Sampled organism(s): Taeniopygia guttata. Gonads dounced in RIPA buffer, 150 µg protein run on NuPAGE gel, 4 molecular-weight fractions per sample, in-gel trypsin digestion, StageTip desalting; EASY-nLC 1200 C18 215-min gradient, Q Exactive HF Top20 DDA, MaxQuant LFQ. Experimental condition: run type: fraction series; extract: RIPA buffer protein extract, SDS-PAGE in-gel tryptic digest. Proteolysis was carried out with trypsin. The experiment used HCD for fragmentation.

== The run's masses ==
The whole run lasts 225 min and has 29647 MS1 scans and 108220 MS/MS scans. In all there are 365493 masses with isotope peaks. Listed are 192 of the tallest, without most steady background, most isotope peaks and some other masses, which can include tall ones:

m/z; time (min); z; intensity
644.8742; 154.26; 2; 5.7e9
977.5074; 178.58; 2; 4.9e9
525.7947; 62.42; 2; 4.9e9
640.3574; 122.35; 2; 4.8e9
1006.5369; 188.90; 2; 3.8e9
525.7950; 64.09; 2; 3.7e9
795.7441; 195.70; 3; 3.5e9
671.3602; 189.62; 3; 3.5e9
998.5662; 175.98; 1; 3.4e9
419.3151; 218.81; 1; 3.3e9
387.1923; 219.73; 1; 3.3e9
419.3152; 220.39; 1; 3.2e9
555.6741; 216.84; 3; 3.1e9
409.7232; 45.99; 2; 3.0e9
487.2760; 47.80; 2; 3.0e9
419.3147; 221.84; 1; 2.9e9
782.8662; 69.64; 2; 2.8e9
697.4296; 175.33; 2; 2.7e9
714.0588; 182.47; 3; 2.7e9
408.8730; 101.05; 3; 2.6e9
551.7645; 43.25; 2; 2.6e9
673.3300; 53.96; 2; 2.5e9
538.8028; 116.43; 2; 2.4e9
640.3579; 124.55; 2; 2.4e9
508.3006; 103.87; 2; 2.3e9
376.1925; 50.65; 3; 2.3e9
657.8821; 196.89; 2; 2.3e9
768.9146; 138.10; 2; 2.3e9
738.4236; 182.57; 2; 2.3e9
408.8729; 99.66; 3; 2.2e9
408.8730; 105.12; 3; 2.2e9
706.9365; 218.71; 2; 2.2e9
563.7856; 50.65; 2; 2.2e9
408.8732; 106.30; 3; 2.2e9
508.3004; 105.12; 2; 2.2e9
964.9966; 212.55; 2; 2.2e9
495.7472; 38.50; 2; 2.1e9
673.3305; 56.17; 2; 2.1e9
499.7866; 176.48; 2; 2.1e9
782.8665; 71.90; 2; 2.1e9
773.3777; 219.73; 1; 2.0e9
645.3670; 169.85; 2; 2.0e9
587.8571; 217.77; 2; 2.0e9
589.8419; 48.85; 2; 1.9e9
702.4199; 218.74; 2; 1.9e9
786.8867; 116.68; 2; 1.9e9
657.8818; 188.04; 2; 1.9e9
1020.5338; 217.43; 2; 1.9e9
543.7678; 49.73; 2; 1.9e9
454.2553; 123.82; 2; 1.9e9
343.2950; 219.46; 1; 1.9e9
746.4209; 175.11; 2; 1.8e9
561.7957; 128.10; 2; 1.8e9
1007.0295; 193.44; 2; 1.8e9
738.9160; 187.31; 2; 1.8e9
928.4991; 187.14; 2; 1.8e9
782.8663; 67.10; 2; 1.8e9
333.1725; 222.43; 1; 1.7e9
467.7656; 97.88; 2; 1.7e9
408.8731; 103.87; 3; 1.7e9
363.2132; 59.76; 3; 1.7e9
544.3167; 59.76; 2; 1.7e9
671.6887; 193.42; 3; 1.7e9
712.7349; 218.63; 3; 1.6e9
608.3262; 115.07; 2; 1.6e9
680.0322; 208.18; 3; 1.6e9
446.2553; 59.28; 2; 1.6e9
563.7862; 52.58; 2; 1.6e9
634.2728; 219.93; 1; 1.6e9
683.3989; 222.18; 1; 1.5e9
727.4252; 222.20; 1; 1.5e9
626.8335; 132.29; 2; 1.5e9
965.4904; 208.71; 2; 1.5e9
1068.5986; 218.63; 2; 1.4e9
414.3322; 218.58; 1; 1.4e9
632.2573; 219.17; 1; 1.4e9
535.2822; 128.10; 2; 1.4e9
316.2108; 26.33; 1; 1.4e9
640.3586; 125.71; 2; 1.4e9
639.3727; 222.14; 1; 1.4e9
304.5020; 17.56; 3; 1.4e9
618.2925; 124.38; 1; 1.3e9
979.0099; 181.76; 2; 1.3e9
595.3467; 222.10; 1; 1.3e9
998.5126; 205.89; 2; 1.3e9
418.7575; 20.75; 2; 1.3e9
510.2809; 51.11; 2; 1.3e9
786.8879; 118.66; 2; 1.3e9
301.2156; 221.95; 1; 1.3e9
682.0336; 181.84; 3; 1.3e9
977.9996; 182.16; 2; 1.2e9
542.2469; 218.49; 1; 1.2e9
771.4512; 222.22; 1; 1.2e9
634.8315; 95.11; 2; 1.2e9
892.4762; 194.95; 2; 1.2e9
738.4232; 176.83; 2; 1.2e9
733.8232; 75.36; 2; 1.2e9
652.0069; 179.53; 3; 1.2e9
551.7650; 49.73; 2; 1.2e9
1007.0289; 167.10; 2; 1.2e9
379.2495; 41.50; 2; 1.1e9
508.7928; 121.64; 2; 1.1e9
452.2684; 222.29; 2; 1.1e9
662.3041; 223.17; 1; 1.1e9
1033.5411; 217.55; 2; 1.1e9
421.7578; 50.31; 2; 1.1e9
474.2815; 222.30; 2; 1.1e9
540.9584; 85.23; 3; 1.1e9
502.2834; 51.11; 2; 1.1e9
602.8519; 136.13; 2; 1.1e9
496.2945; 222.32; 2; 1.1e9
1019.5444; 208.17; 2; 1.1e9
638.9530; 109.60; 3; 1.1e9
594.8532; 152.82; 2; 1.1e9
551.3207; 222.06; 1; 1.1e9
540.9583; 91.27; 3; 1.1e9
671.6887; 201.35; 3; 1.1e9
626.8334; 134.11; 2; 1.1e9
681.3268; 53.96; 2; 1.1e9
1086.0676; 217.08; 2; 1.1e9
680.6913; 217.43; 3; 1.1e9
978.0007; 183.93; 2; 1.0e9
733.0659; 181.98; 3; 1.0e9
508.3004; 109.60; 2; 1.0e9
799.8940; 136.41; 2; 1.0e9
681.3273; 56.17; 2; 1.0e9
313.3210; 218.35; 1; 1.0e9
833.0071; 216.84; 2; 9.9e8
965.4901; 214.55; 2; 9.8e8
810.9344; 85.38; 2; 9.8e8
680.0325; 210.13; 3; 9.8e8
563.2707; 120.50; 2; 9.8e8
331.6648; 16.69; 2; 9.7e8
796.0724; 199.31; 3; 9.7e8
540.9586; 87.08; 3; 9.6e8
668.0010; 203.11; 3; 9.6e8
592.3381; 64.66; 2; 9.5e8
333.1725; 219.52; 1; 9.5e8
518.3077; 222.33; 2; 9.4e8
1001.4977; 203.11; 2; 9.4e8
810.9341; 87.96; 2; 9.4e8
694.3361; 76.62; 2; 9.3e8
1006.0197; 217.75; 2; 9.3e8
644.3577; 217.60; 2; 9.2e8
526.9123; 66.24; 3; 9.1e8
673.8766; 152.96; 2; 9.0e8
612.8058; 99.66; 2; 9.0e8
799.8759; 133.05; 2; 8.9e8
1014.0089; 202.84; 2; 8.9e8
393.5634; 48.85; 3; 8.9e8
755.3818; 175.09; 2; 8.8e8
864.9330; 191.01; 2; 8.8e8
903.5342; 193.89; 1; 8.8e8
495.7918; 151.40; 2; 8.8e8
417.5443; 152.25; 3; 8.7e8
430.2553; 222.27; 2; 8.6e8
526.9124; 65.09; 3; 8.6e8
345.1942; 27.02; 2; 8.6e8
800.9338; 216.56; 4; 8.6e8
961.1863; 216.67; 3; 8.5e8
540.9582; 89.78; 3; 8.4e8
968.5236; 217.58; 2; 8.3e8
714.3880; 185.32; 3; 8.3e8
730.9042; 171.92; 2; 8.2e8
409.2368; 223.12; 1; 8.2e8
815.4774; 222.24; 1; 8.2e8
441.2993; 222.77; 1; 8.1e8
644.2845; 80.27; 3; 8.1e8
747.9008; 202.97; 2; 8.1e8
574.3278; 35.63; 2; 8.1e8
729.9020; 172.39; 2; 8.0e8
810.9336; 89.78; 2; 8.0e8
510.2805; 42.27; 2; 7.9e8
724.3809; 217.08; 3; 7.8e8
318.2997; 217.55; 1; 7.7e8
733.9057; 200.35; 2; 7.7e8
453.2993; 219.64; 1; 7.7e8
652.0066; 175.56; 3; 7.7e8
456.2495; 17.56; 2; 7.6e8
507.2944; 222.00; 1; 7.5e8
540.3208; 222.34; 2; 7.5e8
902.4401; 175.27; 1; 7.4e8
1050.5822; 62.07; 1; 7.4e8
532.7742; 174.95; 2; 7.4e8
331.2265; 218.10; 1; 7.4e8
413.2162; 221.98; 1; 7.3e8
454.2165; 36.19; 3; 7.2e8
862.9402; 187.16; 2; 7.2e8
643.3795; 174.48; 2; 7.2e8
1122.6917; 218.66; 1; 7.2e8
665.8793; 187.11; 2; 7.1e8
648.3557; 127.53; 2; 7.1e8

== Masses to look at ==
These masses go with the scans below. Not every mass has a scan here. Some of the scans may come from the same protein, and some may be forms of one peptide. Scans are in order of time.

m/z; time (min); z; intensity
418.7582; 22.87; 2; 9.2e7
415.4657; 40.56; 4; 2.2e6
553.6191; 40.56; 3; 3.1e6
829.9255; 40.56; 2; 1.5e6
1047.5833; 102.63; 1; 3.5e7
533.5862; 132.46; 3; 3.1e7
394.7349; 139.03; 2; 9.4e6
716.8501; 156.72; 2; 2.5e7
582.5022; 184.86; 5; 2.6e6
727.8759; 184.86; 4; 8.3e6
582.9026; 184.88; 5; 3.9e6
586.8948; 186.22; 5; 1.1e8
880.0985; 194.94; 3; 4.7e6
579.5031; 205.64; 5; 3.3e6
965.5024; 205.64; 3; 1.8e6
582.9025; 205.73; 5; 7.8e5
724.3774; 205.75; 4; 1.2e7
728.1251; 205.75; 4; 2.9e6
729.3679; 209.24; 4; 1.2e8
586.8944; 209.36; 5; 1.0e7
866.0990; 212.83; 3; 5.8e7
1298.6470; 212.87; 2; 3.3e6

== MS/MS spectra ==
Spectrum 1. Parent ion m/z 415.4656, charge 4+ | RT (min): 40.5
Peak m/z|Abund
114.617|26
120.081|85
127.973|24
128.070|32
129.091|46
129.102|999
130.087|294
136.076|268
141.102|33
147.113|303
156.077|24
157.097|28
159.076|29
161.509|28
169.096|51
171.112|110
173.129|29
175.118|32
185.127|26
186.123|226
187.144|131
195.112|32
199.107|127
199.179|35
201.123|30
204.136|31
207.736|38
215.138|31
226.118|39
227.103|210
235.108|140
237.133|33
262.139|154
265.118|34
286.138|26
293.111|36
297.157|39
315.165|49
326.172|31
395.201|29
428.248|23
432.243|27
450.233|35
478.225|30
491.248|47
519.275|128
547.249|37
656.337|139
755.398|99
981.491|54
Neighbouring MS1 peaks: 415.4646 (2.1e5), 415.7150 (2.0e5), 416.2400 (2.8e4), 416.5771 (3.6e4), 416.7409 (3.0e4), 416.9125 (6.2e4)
Peak labels: 147.11 y1+; 262.14 y2+; 432.24 y4+; 519.28 y5+; 656.34 y6+; 755.40 y7+; 981.49 y9+; 491.25 y9++; 171.11 b2+; 428.25 b4+; 129.10 y1-H2O+; 130.09 y1-NH3+; 141.10 b3-H2O++; 286.14 AVD internal; 297.16 GKE-H2O internal; 315.17 GKE internal; 326.17 PEV internal; 395.20 VHSA internal; 478.23 GKEY internal; 136.08 immonium Y
Leading candidate: LGKEYSPEVHSAVDK
Conf.: 0.99
Also possible: nothing close
Source protein: Hemoglobin alpha, subunit D (HBAD, B5FXM1) (or a close relative)

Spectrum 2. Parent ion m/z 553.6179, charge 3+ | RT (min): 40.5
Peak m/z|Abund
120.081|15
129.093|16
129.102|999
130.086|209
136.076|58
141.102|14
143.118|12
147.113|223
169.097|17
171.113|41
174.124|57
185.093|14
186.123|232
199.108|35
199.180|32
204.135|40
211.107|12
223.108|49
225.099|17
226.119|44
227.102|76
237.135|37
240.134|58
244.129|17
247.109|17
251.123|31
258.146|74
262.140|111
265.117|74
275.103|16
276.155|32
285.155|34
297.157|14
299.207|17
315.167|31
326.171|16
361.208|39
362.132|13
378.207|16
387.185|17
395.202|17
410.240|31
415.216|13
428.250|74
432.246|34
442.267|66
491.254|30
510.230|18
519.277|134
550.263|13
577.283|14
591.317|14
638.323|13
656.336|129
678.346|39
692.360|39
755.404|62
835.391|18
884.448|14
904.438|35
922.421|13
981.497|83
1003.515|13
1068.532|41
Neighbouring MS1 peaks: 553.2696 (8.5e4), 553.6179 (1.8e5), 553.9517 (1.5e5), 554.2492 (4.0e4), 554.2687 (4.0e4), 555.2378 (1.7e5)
The same neutral mass as scan 1, at another charge and at about the same time. Shared peaks include scan 1's y1+, y2+, y4+, y5+, y6+, y7+, y9+ and y9++.
Peak labels: 147.11 y1+; 262.14 y2+; 361.21 y3+; 432.25 y4+; 519.28 y5+; 656.34 y6+; 755.40 y7+; 378.21 y7++; 884.45 y8+; 981.50 y9+; 491.25 y9++; 1068.53 y10+; 171.11 b2+; 299.21 b3+; 428.25 b4+; 591.32 b5+; 678.35 b6+; 904.44 b8+; 1003.52 b9+; 129.10 y1-H2O+; 130.09 y1-NH3+; 244.13 y2-H2O+; 415.22 y4-NH3+; 638.32 y6-H2O+; 141.10 b3-H2O++; 410.24 b4-H2O+; 143.12 a2+; 240.13 SAV-H2O internal; 258.15 SAV internal; 297.16 GKE-H2O internal; 315.17 GKE internal; 326.17 PEV internal; 395.20 VHSA internal; 550.26 PEVHS internal; 136.08 immonium Y
Leading candidate: LGKEYSPEVHSAVDK
Conf.: 0.99
Also possible: nothing close
Source protein: Hemoglobin alpha, subunit D (HBAD, B5FXM1) (or a close relative)

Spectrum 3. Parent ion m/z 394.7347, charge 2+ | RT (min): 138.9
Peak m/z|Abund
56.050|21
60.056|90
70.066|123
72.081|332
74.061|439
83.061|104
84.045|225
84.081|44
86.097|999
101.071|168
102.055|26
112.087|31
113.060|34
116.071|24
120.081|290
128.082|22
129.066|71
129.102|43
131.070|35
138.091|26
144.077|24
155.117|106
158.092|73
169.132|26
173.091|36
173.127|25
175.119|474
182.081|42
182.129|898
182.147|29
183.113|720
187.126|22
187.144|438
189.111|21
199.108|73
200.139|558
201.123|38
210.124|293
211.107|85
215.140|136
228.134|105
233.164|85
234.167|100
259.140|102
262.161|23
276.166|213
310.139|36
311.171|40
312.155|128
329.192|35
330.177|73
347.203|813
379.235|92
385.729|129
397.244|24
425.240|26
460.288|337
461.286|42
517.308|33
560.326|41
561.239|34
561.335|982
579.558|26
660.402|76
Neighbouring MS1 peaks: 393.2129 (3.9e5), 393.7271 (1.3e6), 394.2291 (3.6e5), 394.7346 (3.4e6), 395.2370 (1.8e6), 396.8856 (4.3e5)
Peak labels: 175.12 y1+; 276.17 y2+; 347.20 y3+; 460.29 y4+; 561.34 y5+; 660.40 y6+; 228.13 b2+; 158.09 y1-NH3+; 259.14 y2-NH3+; 329.19 y3-H2O+; 330.18 y3-NH3+; 210.12 b2-H2O+; 211.11 b2-NH3+; 311.17 b3-H2O+; 312.16 b3-NH3+; 425.24 b4-NH3+; 101.07 a1+; 200.14 a2+; 385.73 precursor-H2O++; 173.09 AT internal; 173.13 VT-CO internal; 183.11 VT-H2O internal; 187.14 TL-CO internal; 201.12 VT internal; 215.14 TL internal; 72.08 immonium V; 74.06 immonium T; 84.05 immonium Q-NH3; 86.10 immonium L/I; 112.09 immonium R-NH3
Leading candidate: QVTLATR
Conf.: 0.99
Also possible: nothing close
Source protein: Hemoglobin alpha, subunit D (HBAD, B5FXM1) (or a close relative)

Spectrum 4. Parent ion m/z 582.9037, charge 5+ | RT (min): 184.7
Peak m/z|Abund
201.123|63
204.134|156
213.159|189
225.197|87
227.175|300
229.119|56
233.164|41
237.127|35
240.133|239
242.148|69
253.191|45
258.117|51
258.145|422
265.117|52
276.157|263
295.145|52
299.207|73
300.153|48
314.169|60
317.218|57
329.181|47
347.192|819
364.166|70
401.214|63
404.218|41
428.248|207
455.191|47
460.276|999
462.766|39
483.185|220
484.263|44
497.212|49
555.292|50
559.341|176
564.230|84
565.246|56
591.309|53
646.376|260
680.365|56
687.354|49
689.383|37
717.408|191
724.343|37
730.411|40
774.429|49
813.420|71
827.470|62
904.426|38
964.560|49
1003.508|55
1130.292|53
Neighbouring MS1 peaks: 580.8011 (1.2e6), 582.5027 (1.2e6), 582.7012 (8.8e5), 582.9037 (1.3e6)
Peak labels: 276.16 y2+; 347.19 y3+; 460.28 y4+; 559.34 y5+; 646.38 y6+; 717.41 y7+; 299.21 b3+; 428.25 b4+; 591.31 b5+; 904.43 b8+; 1003.51 b9+; 258.15 y2-H2O+; 329.18 y3-H2O+; 201.12 EV-CO internal; 213.16 VL internal; 229.12 EV internal; 242.15 AVA internal; 314.17 LAE internal
Leading candidate: LGKEYSPEVHSAVDKFM(ox)SAVASVLAEK selected as M+2
Conf.: 0.85
Also possible: nothing close
Source protein: Hemoglobin alpha, subunit D (HBAD, B5FXM1) (or a close relative)

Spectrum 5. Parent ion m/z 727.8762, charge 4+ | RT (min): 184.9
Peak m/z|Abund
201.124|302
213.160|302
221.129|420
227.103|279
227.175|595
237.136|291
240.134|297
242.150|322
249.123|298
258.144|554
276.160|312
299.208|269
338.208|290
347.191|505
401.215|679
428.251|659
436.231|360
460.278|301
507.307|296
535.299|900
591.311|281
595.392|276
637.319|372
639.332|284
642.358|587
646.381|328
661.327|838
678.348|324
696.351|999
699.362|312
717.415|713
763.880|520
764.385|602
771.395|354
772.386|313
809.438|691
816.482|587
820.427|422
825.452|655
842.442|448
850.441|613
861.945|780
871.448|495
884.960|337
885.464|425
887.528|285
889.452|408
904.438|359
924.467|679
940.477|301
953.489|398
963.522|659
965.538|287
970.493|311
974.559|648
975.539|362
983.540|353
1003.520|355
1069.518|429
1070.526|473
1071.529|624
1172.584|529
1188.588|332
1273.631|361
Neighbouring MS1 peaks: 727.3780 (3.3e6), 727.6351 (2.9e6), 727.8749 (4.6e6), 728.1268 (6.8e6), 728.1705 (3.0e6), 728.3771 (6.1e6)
Compared with scan 2, the neutral mass is about 1249.64 Da heavier. Recurring here: scan 2's b3+, b4+, b5+, b6+, b8+ and b9+.
Peak labels: 276.16 y2+; 347.19 y3+; 460.28 y4+; 646.38 y6+; 717.42 y7+; 816.48 y8+; 887.53 y9+; 974.56 y10+; 884.96 y17++; 953.49 y18++; 299.21 b3+; 428.25 b4+; 591.31 b5+; 678.35 b6+; 904.44 b8+; 1003.52 b9+; 699.36 b13++; 258.14 y2-H2O+; 661.33 b6-NH3+; 242.15 AVA internal; 885.46 y17++ isotope
Leading candidate: LGKEYSPEVHSAVDKFM(ox)SAVASVLAEK
Conf.: 0.99
Also possible: nothing close
Source protein: Hemoglobin alpha, subunit D (HBAD, B5FXM1) (or a close relative)

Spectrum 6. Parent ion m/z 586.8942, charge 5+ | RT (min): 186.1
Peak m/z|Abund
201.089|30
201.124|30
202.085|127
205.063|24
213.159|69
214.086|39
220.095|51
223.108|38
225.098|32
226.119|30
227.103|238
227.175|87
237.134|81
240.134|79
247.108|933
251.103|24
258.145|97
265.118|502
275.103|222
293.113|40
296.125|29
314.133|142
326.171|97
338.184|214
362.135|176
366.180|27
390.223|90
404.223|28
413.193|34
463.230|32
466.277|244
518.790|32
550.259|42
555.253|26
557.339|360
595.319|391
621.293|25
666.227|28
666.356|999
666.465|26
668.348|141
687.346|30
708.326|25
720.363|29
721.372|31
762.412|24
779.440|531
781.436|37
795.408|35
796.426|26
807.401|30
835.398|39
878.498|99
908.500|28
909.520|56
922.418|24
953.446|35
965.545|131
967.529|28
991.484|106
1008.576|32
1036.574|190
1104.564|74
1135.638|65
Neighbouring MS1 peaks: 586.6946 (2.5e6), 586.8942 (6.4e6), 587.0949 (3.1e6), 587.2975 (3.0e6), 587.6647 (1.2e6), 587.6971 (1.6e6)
Peak labels: 338.18 y2+; 466.28 y3+; 595.32 y4+; 666.36 y5+; 779.44 y6+; 390.22 y6++; 878.50 y7+; 965.55 y8+; 1036.57 y9+; 518.79 y9++; 1135.64 y10+; 293.11 b2+; 550.26 b10++; 762.41 y6-NH3+; 1104.56 y20-NH3++; 275.10 b2-H2O+; 362.14 b3-H2O+; 265.12 a2+; 201.09 AE internal; 213.16 VL internal; 223.11 YS-CO internal; 225.10 HS internal; 227.10 PE internal; 237.13 VH internal; 240.13 EK-H2O internal; 251.10 YS internal; 258.15 EK internal; 296.13 SPE-H2O internal; 314.13 SPE internal; 326.17 PEV internal; 463.23 PEVH internal
Leading candidate: EYSPEVHSAVDKFM(ox)SAVASVLAEKYR selected as M+1
Conf.: 0.85
Also possible: nothing close
Source protein: Hemoglobin alpha, subunit D (HBAD, B5FXM1) (or a close relative)

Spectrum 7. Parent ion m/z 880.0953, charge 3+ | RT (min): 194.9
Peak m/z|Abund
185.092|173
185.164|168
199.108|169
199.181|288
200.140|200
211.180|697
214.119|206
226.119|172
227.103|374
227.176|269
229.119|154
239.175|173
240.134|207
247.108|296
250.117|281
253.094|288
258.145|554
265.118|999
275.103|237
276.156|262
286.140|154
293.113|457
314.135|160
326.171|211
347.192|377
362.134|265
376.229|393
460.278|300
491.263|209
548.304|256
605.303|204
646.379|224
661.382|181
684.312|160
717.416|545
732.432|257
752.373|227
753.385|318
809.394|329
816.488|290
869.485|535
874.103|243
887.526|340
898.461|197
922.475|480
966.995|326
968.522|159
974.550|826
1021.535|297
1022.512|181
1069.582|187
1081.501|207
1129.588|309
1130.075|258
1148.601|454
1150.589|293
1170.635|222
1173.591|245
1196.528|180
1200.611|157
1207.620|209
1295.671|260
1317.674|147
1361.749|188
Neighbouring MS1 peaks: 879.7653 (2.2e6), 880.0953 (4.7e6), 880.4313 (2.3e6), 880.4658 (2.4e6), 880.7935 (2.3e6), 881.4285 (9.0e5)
Peak labels: 276.16 y2+; 347.19 y3+; 460.28 y4+; 646.38 y6+; 717.42 y7+; 816.49 y8+; 887.53 y9+; 974.55 y10+; 1130.08 y21++; 1173.59 y22++; 293.11 b2+; 258.15 y2-H2O+; 275.10 b2-H2O+; 362.13 b3-H2O+; 1081.50 b10-H2O+; 1196.53 b11-H2O+; 265.12 a2+; 874.10 precursor-H2O+++; 286.14 AVD internal; 314.14 SPE internal; 326.17 PEV internal
Leading candidate: EYSPEVHSAVDK(fo)FM(ox)SAVASVLAEK
Conf.: 0.40
Also possible: nothing close
Source protein: Hemoglobin alpha, subunit D (HBAD, B5FXM1) (or a close relative), if the peptide is right

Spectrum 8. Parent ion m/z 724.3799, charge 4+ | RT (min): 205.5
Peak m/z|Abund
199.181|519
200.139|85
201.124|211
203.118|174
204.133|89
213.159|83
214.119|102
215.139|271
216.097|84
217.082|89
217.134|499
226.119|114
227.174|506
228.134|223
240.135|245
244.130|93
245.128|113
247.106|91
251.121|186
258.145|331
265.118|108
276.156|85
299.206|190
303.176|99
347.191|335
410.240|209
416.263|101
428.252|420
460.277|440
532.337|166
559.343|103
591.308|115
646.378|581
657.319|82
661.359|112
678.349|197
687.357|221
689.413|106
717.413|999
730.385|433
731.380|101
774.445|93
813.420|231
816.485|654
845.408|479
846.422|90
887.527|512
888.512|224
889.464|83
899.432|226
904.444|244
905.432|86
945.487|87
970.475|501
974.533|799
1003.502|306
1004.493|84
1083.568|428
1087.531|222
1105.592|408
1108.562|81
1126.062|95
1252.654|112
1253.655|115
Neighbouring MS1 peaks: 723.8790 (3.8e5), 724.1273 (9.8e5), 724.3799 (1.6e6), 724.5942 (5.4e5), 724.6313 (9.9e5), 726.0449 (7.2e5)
Peak labels: 276.16 y2+; 347.19 y3+; 460.28 y4+; 559.34 y5+; 646.38 y6+; 717.41 y7+; 816.49 y8+; 887.53 y9+; 974.53 y10+; 1105.59 y11+; 1252.65 y12+; 945.49 y18++; 299.21 b3+; 428.25 b4+; 591.31 b5+; 678.35 b6+; 904.44 b8+; 1003.50 b9+; 258.15 y2-H2O+; 410.24 b4-H2O+; 213.16 VL internal; 244.13 DK internal; 1253.66 y12+ isotope
Leading candidate: LGKEYSPEVHSAVDKFMSAVASVLAEK selected as M+2
Conf.: 0.99
Also possible: nothing close
Source protein: Hemoglobin alpha, subunit D (HBAD, B5FXM1) (or a close relative)

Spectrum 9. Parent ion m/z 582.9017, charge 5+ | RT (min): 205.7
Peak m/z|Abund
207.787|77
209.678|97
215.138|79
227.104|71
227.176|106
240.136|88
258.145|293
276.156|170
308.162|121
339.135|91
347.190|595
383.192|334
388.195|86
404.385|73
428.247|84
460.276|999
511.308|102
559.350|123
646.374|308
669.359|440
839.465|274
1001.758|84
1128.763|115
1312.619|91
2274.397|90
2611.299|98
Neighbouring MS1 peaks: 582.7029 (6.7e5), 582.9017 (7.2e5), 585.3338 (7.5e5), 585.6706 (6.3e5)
Peak labels: 276.16 y2+; 347.19 y3+; 460.28 y4+; 559.35 y5+; 646.37 y6+; 428.25 b4+; 388.20 b7++; 258.15 y2-H2O+
Leading candidate: LGKEYSPEVHSAVDKFM(ox)SAVASVLAEK selected as M+2
Conf.: 0.85
Also possible: nothing close
Source protein: Hemoglobin alpha, subunit D (HBAD, B5FXM1) (or a close relative)

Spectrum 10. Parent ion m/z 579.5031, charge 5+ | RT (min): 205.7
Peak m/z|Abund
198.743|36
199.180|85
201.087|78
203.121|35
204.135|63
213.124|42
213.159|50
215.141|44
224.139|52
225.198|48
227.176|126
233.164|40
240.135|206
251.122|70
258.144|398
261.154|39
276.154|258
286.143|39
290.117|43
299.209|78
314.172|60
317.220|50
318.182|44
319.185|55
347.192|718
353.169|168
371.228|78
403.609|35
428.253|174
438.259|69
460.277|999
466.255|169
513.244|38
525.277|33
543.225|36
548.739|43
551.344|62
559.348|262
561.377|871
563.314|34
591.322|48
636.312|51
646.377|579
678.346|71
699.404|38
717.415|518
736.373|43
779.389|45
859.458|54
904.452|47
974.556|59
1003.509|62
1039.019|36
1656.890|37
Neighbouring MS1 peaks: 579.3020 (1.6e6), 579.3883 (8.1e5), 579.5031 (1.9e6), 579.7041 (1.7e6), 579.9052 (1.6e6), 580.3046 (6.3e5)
Peak labels: 276.15 y2+; 347.19 y3+; 460.28 y4+; 559.35 y5+; 646.38 y6+; 717.42 y7+; 974.56 y10+; 299.21 b3+; 428.25 b4+; 591.32 b5+; 678.35 b6+; 904.45 b8+; 1003.51 b9+; 1039.02 b19++; 258.14 y2-H2O+; 699.40 y7-H2O+; 201.09 AE internal; 213.16 VL internal; 286.14 AVD internal; 290.12 MSA internal; 314.17 LAE internal; 371.23 ASVL internal
Leading candidate: LGKEYSPEVHSAVDKFMSAVASVLAEK selected as M+1
Conf.: 0.99
Also possible: nothing close
Source protein: Hemoglobin alpha, subunit D (HBAD, B5FXM1) (or a close relative)

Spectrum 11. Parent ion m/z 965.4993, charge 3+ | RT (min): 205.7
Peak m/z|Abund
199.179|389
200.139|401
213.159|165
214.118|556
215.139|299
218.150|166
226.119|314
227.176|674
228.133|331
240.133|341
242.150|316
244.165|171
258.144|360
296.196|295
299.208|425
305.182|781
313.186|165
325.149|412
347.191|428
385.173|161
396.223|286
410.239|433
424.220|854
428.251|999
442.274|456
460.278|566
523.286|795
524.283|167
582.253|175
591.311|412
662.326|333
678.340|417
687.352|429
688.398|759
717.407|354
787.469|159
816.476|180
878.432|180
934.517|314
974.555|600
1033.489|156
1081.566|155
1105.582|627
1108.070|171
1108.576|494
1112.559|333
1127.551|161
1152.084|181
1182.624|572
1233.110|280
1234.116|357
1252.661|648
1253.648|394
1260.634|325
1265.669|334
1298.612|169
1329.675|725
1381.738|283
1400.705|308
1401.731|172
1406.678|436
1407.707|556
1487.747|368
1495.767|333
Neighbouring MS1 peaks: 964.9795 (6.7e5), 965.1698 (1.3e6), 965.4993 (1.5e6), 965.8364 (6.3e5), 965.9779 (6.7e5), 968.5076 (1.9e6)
Peak labels: 347.19 y3+; 460.28 y4+; 717.41 y7+; 816.48 y8+; 974.56 y10+; 1105.58 y11+; 1252.66 y12+; 1495.77 y14+; 1108.07 y21++; 1233.11 y23++; 299.21 b3+; 428.25 b4+; 591.31 b5+; 678.34 b6+; 1298.61 b12+; 258.14 y2-H2O+; 442.27 y4-H2O+; 410.24 b4-H2O+; 242.15 AVA internal; 1108.58 y21++ isotope
Leading candidate: LGKEYSPEVHSAVDKFMSAVASVLAEK selected as M+2
Conf.: 0.99
Also possible: nothing close
Source protein: Hemoglobin alpha, subunit D (HBAD, B5FXM1) (or a close relative)

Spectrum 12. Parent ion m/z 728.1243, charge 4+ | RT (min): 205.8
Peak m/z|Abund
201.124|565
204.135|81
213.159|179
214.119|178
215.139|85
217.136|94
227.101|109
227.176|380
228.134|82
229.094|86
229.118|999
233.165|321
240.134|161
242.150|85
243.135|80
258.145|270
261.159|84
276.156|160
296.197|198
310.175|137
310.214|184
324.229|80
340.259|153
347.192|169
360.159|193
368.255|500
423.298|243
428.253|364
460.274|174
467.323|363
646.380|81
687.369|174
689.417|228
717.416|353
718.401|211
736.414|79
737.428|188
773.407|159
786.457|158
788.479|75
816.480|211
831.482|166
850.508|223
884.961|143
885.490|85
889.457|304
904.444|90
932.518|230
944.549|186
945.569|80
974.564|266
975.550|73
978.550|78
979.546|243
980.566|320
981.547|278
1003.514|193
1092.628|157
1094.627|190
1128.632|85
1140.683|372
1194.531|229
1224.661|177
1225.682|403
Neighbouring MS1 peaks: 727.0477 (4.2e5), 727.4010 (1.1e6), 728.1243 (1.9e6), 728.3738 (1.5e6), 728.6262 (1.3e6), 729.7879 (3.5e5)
Peak labels: 276.16 y2+; 347.19 y3+; 460.27 y4+; 646.38 y6+; 717.42 y7+; 816.48 y8+; 974.56 y10+; 884.96 y17++; 773.41 y22+++; 428.25 b4+; 904.44 b8+; 1003.51 b9+; 258.15 y2-H2O+
Leading candidate: LGKEYSPEVHSAVDKFM(ox)SAVASVLAEK selected as M+1
Conf.: 0.90
Also possible: nothing close
Source protein: Hemoglobin alpha, subunit D (HBAD, B5FXM1) (or a close relative)

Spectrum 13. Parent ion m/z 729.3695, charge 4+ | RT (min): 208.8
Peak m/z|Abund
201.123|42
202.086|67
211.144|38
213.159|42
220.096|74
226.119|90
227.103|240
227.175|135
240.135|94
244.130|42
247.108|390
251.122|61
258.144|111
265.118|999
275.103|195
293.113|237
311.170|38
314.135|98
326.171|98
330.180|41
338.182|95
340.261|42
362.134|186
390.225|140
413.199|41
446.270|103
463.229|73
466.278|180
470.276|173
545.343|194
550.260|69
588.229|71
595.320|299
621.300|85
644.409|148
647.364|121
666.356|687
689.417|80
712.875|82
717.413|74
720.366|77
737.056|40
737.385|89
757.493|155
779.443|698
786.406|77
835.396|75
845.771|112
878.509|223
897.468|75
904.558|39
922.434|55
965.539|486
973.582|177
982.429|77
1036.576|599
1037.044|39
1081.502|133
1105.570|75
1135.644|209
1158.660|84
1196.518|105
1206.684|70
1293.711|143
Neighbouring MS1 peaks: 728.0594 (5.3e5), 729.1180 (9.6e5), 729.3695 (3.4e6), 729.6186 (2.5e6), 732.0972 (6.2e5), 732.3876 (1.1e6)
Peak labels: 338.18 y2+; 466.28 y3+; 595.32 y4+; 666.36 y5+; 779.44 y6+; 390.23 y6++; 878.51 y7+; 965.54 y8+; 1036.58 y9+; 1135.64 y10+; 1206.68 y11+; 1293.71 y12+; 647.36 y12++; 712.88 y13++; 786.41 y14++; 737.06 y20+++; 293.11 b2+; 550.26 b10++; 275.10 b2-H2O+; 362.13 b3-H2O+; 588.23 b5-H2O+; 982.43 b9-H2O+; 1081.50 b10-H2O+; 1196.52 b11-H2O+; 265.12 a2+; 213.16 VL internal; 227.10 PE internal; 240.14 EK-H2O internal; 244.13 DK internal; 258.14 EK internal; 314.14 SPE internal; 326.17 PEV internal; 413.20 SPEV internal; 463.23 PEVH internal; 621.30 PEVHSA internal; 737.39 y20+++ isotope
Leading candidate: EYSPEVHSAVDKFMSAVASVLAEKYR selected as M+1
Conf.: 0.99
Also possible: nothing close
Source protein: Hemoglobin alpha, subunit D (HBAD, B5FXM1) (or a close relative)

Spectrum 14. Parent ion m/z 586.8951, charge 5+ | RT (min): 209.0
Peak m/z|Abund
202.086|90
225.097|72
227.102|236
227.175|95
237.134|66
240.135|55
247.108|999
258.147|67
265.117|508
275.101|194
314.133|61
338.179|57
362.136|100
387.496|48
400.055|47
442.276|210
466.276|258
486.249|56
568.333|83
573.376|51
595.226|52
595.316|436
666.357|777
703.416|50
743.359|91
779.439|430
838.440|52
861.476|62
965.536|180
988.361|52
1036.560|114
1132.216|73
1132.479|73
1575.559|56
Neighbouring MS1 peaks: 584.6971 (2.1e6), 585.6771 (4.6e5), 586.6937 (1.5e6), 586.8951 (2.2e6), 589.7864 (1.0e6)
Peak labels: 338.18 y2+; 466.28 y3+; 595.32 y4+; 666.36 y5+; 779.44 y6+; 965.54 y8+; 1036.56 y9+; 568.33 y10++; 861.48 y7-NH3+; 275.10 b2-H2O+; 362.14 b3-H2O+; 265.12 a2+; 225.10 HS internal; 227.10 PE internal; 237.13 VH internal; 314.13 SPE internal
Leading candidate: EYSPEVHSAVDKFM(ox)SAVASVLAEKYR selected as M+1
Conf.: 0.80
Also possible: nothing close
Source protein: Hemoglobin alpha, subunit D (HBAD, B5FXM1) (or a close relative), if the peptide is right

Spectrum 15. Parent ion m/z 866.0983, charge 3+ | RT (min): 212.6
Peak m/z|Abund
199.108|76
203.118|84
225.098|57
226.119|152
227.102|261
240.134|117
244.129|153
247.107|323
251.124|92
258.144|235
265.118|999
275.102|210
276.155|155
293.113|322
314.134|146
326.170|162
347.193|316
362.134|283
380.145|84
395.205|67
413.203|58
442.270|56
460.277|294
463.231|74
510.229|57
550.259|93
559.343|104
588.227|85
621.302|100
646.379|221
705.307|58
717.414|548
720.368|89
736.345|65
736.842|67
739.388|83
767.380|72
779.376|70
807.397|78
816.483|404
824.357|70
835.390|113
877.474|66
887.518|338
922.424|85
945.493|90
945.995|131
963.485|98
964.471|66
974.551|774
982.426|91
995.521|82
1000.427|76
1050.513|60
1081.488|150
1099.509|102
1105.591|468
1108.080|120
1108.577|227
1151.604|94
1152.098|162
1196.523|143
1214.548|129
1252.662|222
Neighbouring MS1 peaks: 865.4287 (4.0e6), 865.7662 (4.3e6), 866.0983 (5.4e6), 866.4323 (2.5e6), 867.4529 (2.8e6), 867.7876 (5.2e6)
Peak labels: 276.16 y2+; 347.19 y3+; 460.28 y4+; 559.34 y5+; 646.38 y6+; 717.41 y7+; 816.48 y8+; 887.52 y9+; 974.55 y10+; 1105.59 y11+; 1252.66 y12+; 945.49 y18++; 1108.08 y21++; 293.11 b2+; 380.15 b3+; 705.31 b6+; 1000.43 b9+; 1099.51 b10+; 550.26 b10++; 258.14 y2-H2O+; 442.27 y4-H2O+; 739.39 y14-H2O++; 275.10 b2-H2O+; 362.13 b3-H2O+; 588.23 b5-H2O+; 824.36 b7-H2O+; 982.43 b9-H2O+; 1081.49 b10-H2O+; 1196.52 b11-H2O+; 736.35 b13-H2O++; 736.84 b13-NH3++; 265.12 a2+; 199.11 PE-CO internal; 225.10 HS internal; 227.10 PE internal; 244.13 DK internal; 314.13 SPE internal; 326.17 PEV internal; 395.21 VHSA internal; 413.20 SPEV internal; 463.23 PEVH internal; 621.30 PEVHSA internal; 946.00 y18++ isotope; 1108.58 y21++ isotope
Leading candidate: EYSPEVHSAVDKFMSAVASVLAEK selected as M+2
Conf.: 0.99
Also possible: nothing close
Source protein: Hemoglobin alpha, subunit D (HBAD, B5FXM1) (or a close relative)

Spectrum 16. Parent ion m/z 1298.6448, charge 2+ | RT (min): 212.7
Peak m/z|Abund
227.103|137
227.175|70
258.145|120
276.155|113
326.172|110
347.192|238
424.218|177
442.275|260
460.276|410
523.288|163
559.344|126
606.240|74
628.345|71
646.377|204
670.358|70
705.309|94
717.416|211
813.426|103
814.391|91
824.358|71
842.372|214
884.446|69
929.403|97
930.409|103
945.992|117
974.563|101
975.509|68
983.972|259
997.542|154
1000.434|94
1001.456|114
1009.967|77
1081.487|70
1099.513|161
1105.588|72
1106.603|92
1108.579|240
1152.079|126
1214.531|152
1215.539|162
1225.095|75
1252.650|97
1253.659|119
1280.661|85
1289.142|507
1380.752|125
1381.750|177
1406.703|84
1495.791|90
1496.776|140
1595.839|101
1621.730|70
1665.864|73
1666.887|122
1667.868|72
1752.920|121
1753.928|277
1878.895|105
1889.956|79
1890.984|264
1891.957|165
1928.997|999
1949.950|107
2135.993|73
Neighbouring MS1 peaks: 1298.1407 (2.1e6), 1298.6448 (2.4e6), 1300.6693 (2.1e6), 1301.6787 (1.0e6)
Peak labels: 276.16 y2+; 347.19 y3+; 460.28 y4+; 559.34 y5+; 646.38 y6+; 717.42 y7+; 974.56 y10+; 1105.59 y11+; 1252.65 y12+; 1380.75 y13+; 1495.79 y14+; 1665.86 y16+; 1752.92 y17+; 1889.96 y18+; 606.24 b5+; 705.31 b6+; 842.37 b7+; 929.40 b8+; 1000.43 b9+; 1099.51 b10+; 1214.53 b11+; 258.15 y2-H2O+; 824.36 b7-H2O+; 1081.49 b10-H2O+; 1009.97 b19-NH3++; 1289.14 precursor-NH3++; 326.17 PEV internal; 930.41 b8+ isotope; 1215.54 b11+ isotope; 1253.66 y12+ isotope; 1381.75 y13+ isotope; 1753.93 y17+ isotope
Leading candidate: EYSPEVHSAVDKFMSAVASVLAEK selected as M+2
Conf.: 0.99
Also possible: nothing close
Source protein: Hemoglobin alpha, subunit D (HBAD, B5FXM1) (or a close relative)

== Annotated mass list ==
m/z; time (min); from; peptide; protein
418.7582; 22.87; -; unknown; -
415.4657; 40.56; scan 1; LGKEYSPEVHSAVDK; HBAD (or a close relative)
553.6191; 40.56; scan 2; LGKEYSPEVHSAVDK; HBAD (or a close relative)
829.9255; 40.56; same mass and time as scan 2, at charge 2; LGKEYSPEVHSAVDK; HBAD (or a close relative)
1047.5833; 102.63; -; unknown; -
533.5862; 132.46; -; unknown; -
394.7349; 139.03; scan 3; QVTLATR; HBAD (or a close relative)
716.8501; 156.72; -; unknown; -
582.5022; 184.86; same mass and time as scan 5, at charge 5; LGKEYSPEVHSAVDKFM(ox)SAVASVLAEK; HBAD (or a close relative)
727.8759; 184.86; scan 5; LGKEYSPEVHSAVDKFM(ox)SAVASVLAEK; HBAD (or a close relative)
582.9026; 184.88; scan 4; LGKEYSPEVHSAVDKFM(ox)SAVASVLAEK selected as M+2; HBAD (or a close relative)
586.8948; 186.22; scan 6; EYSPEVHSAVDKFM(ox)SAVASVLAEKYR selected as M+1; HBAD (or a close relative)
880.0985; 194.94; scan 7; EYSPEVHSAVDK(fo)FM(ox)SAVASVLAEK (only a guess); HBAD (or a close relative), if the peptide is right
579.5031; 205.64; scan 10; LGKEYSPEVHSAVDKFMSAVASVLAEK selected as M+1; HBAD (or a close relative)
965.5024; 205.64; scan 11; LGKEYSPEVHSAVDKFMSAVASVLAEK selected as M+2; HBAD (or a close relative)
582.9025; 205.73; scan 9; LGKEYSPEVHSAVDKFM(ox)SAVASVLAEK selected as M+2; HBAD (or a close relative)
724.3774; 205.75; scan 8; LGKEYSPEVHSAVDKFMSAVASVLAEK selected as M+2; HBAD (or a close relative)
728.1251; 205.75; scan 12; LGKEYSPEVHSAVDKFM(ox)SAVASVLAEK selected as M+1; HBAD (or a close relative)
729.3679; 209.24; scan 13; EYSPEVHSAVDKFMSAVASVLAEKYR selected as M+1; HBAD (or a close relative)
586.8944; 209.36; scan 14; EYSPEVHSAVDKFM(ox)SAVASVLAEKYR selected as M+1 (uncertain); HBAD (or a close relative), if the peptide is right
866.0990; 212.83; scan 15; EYSPEVHSAVDKFMSAVASVLAEK selected as M+2; HBAD (or a close relative)
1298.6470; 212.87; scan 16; EYSPEVHSAVDKFMSAVASVLAEK selected as M+2; HBAD (or a close relative)

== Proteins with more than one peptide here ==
- Scans 1, 2, 3, 4, 5, 6, 8, 9, 10, 11, 12, 13, 15 and 16: 5 peptides of Hemoglobin alpha, subunit D (HBAD, B5FXM1). These scans cover residues 106-141 of its 141 residues. Scans 7 and 14 may belong here too.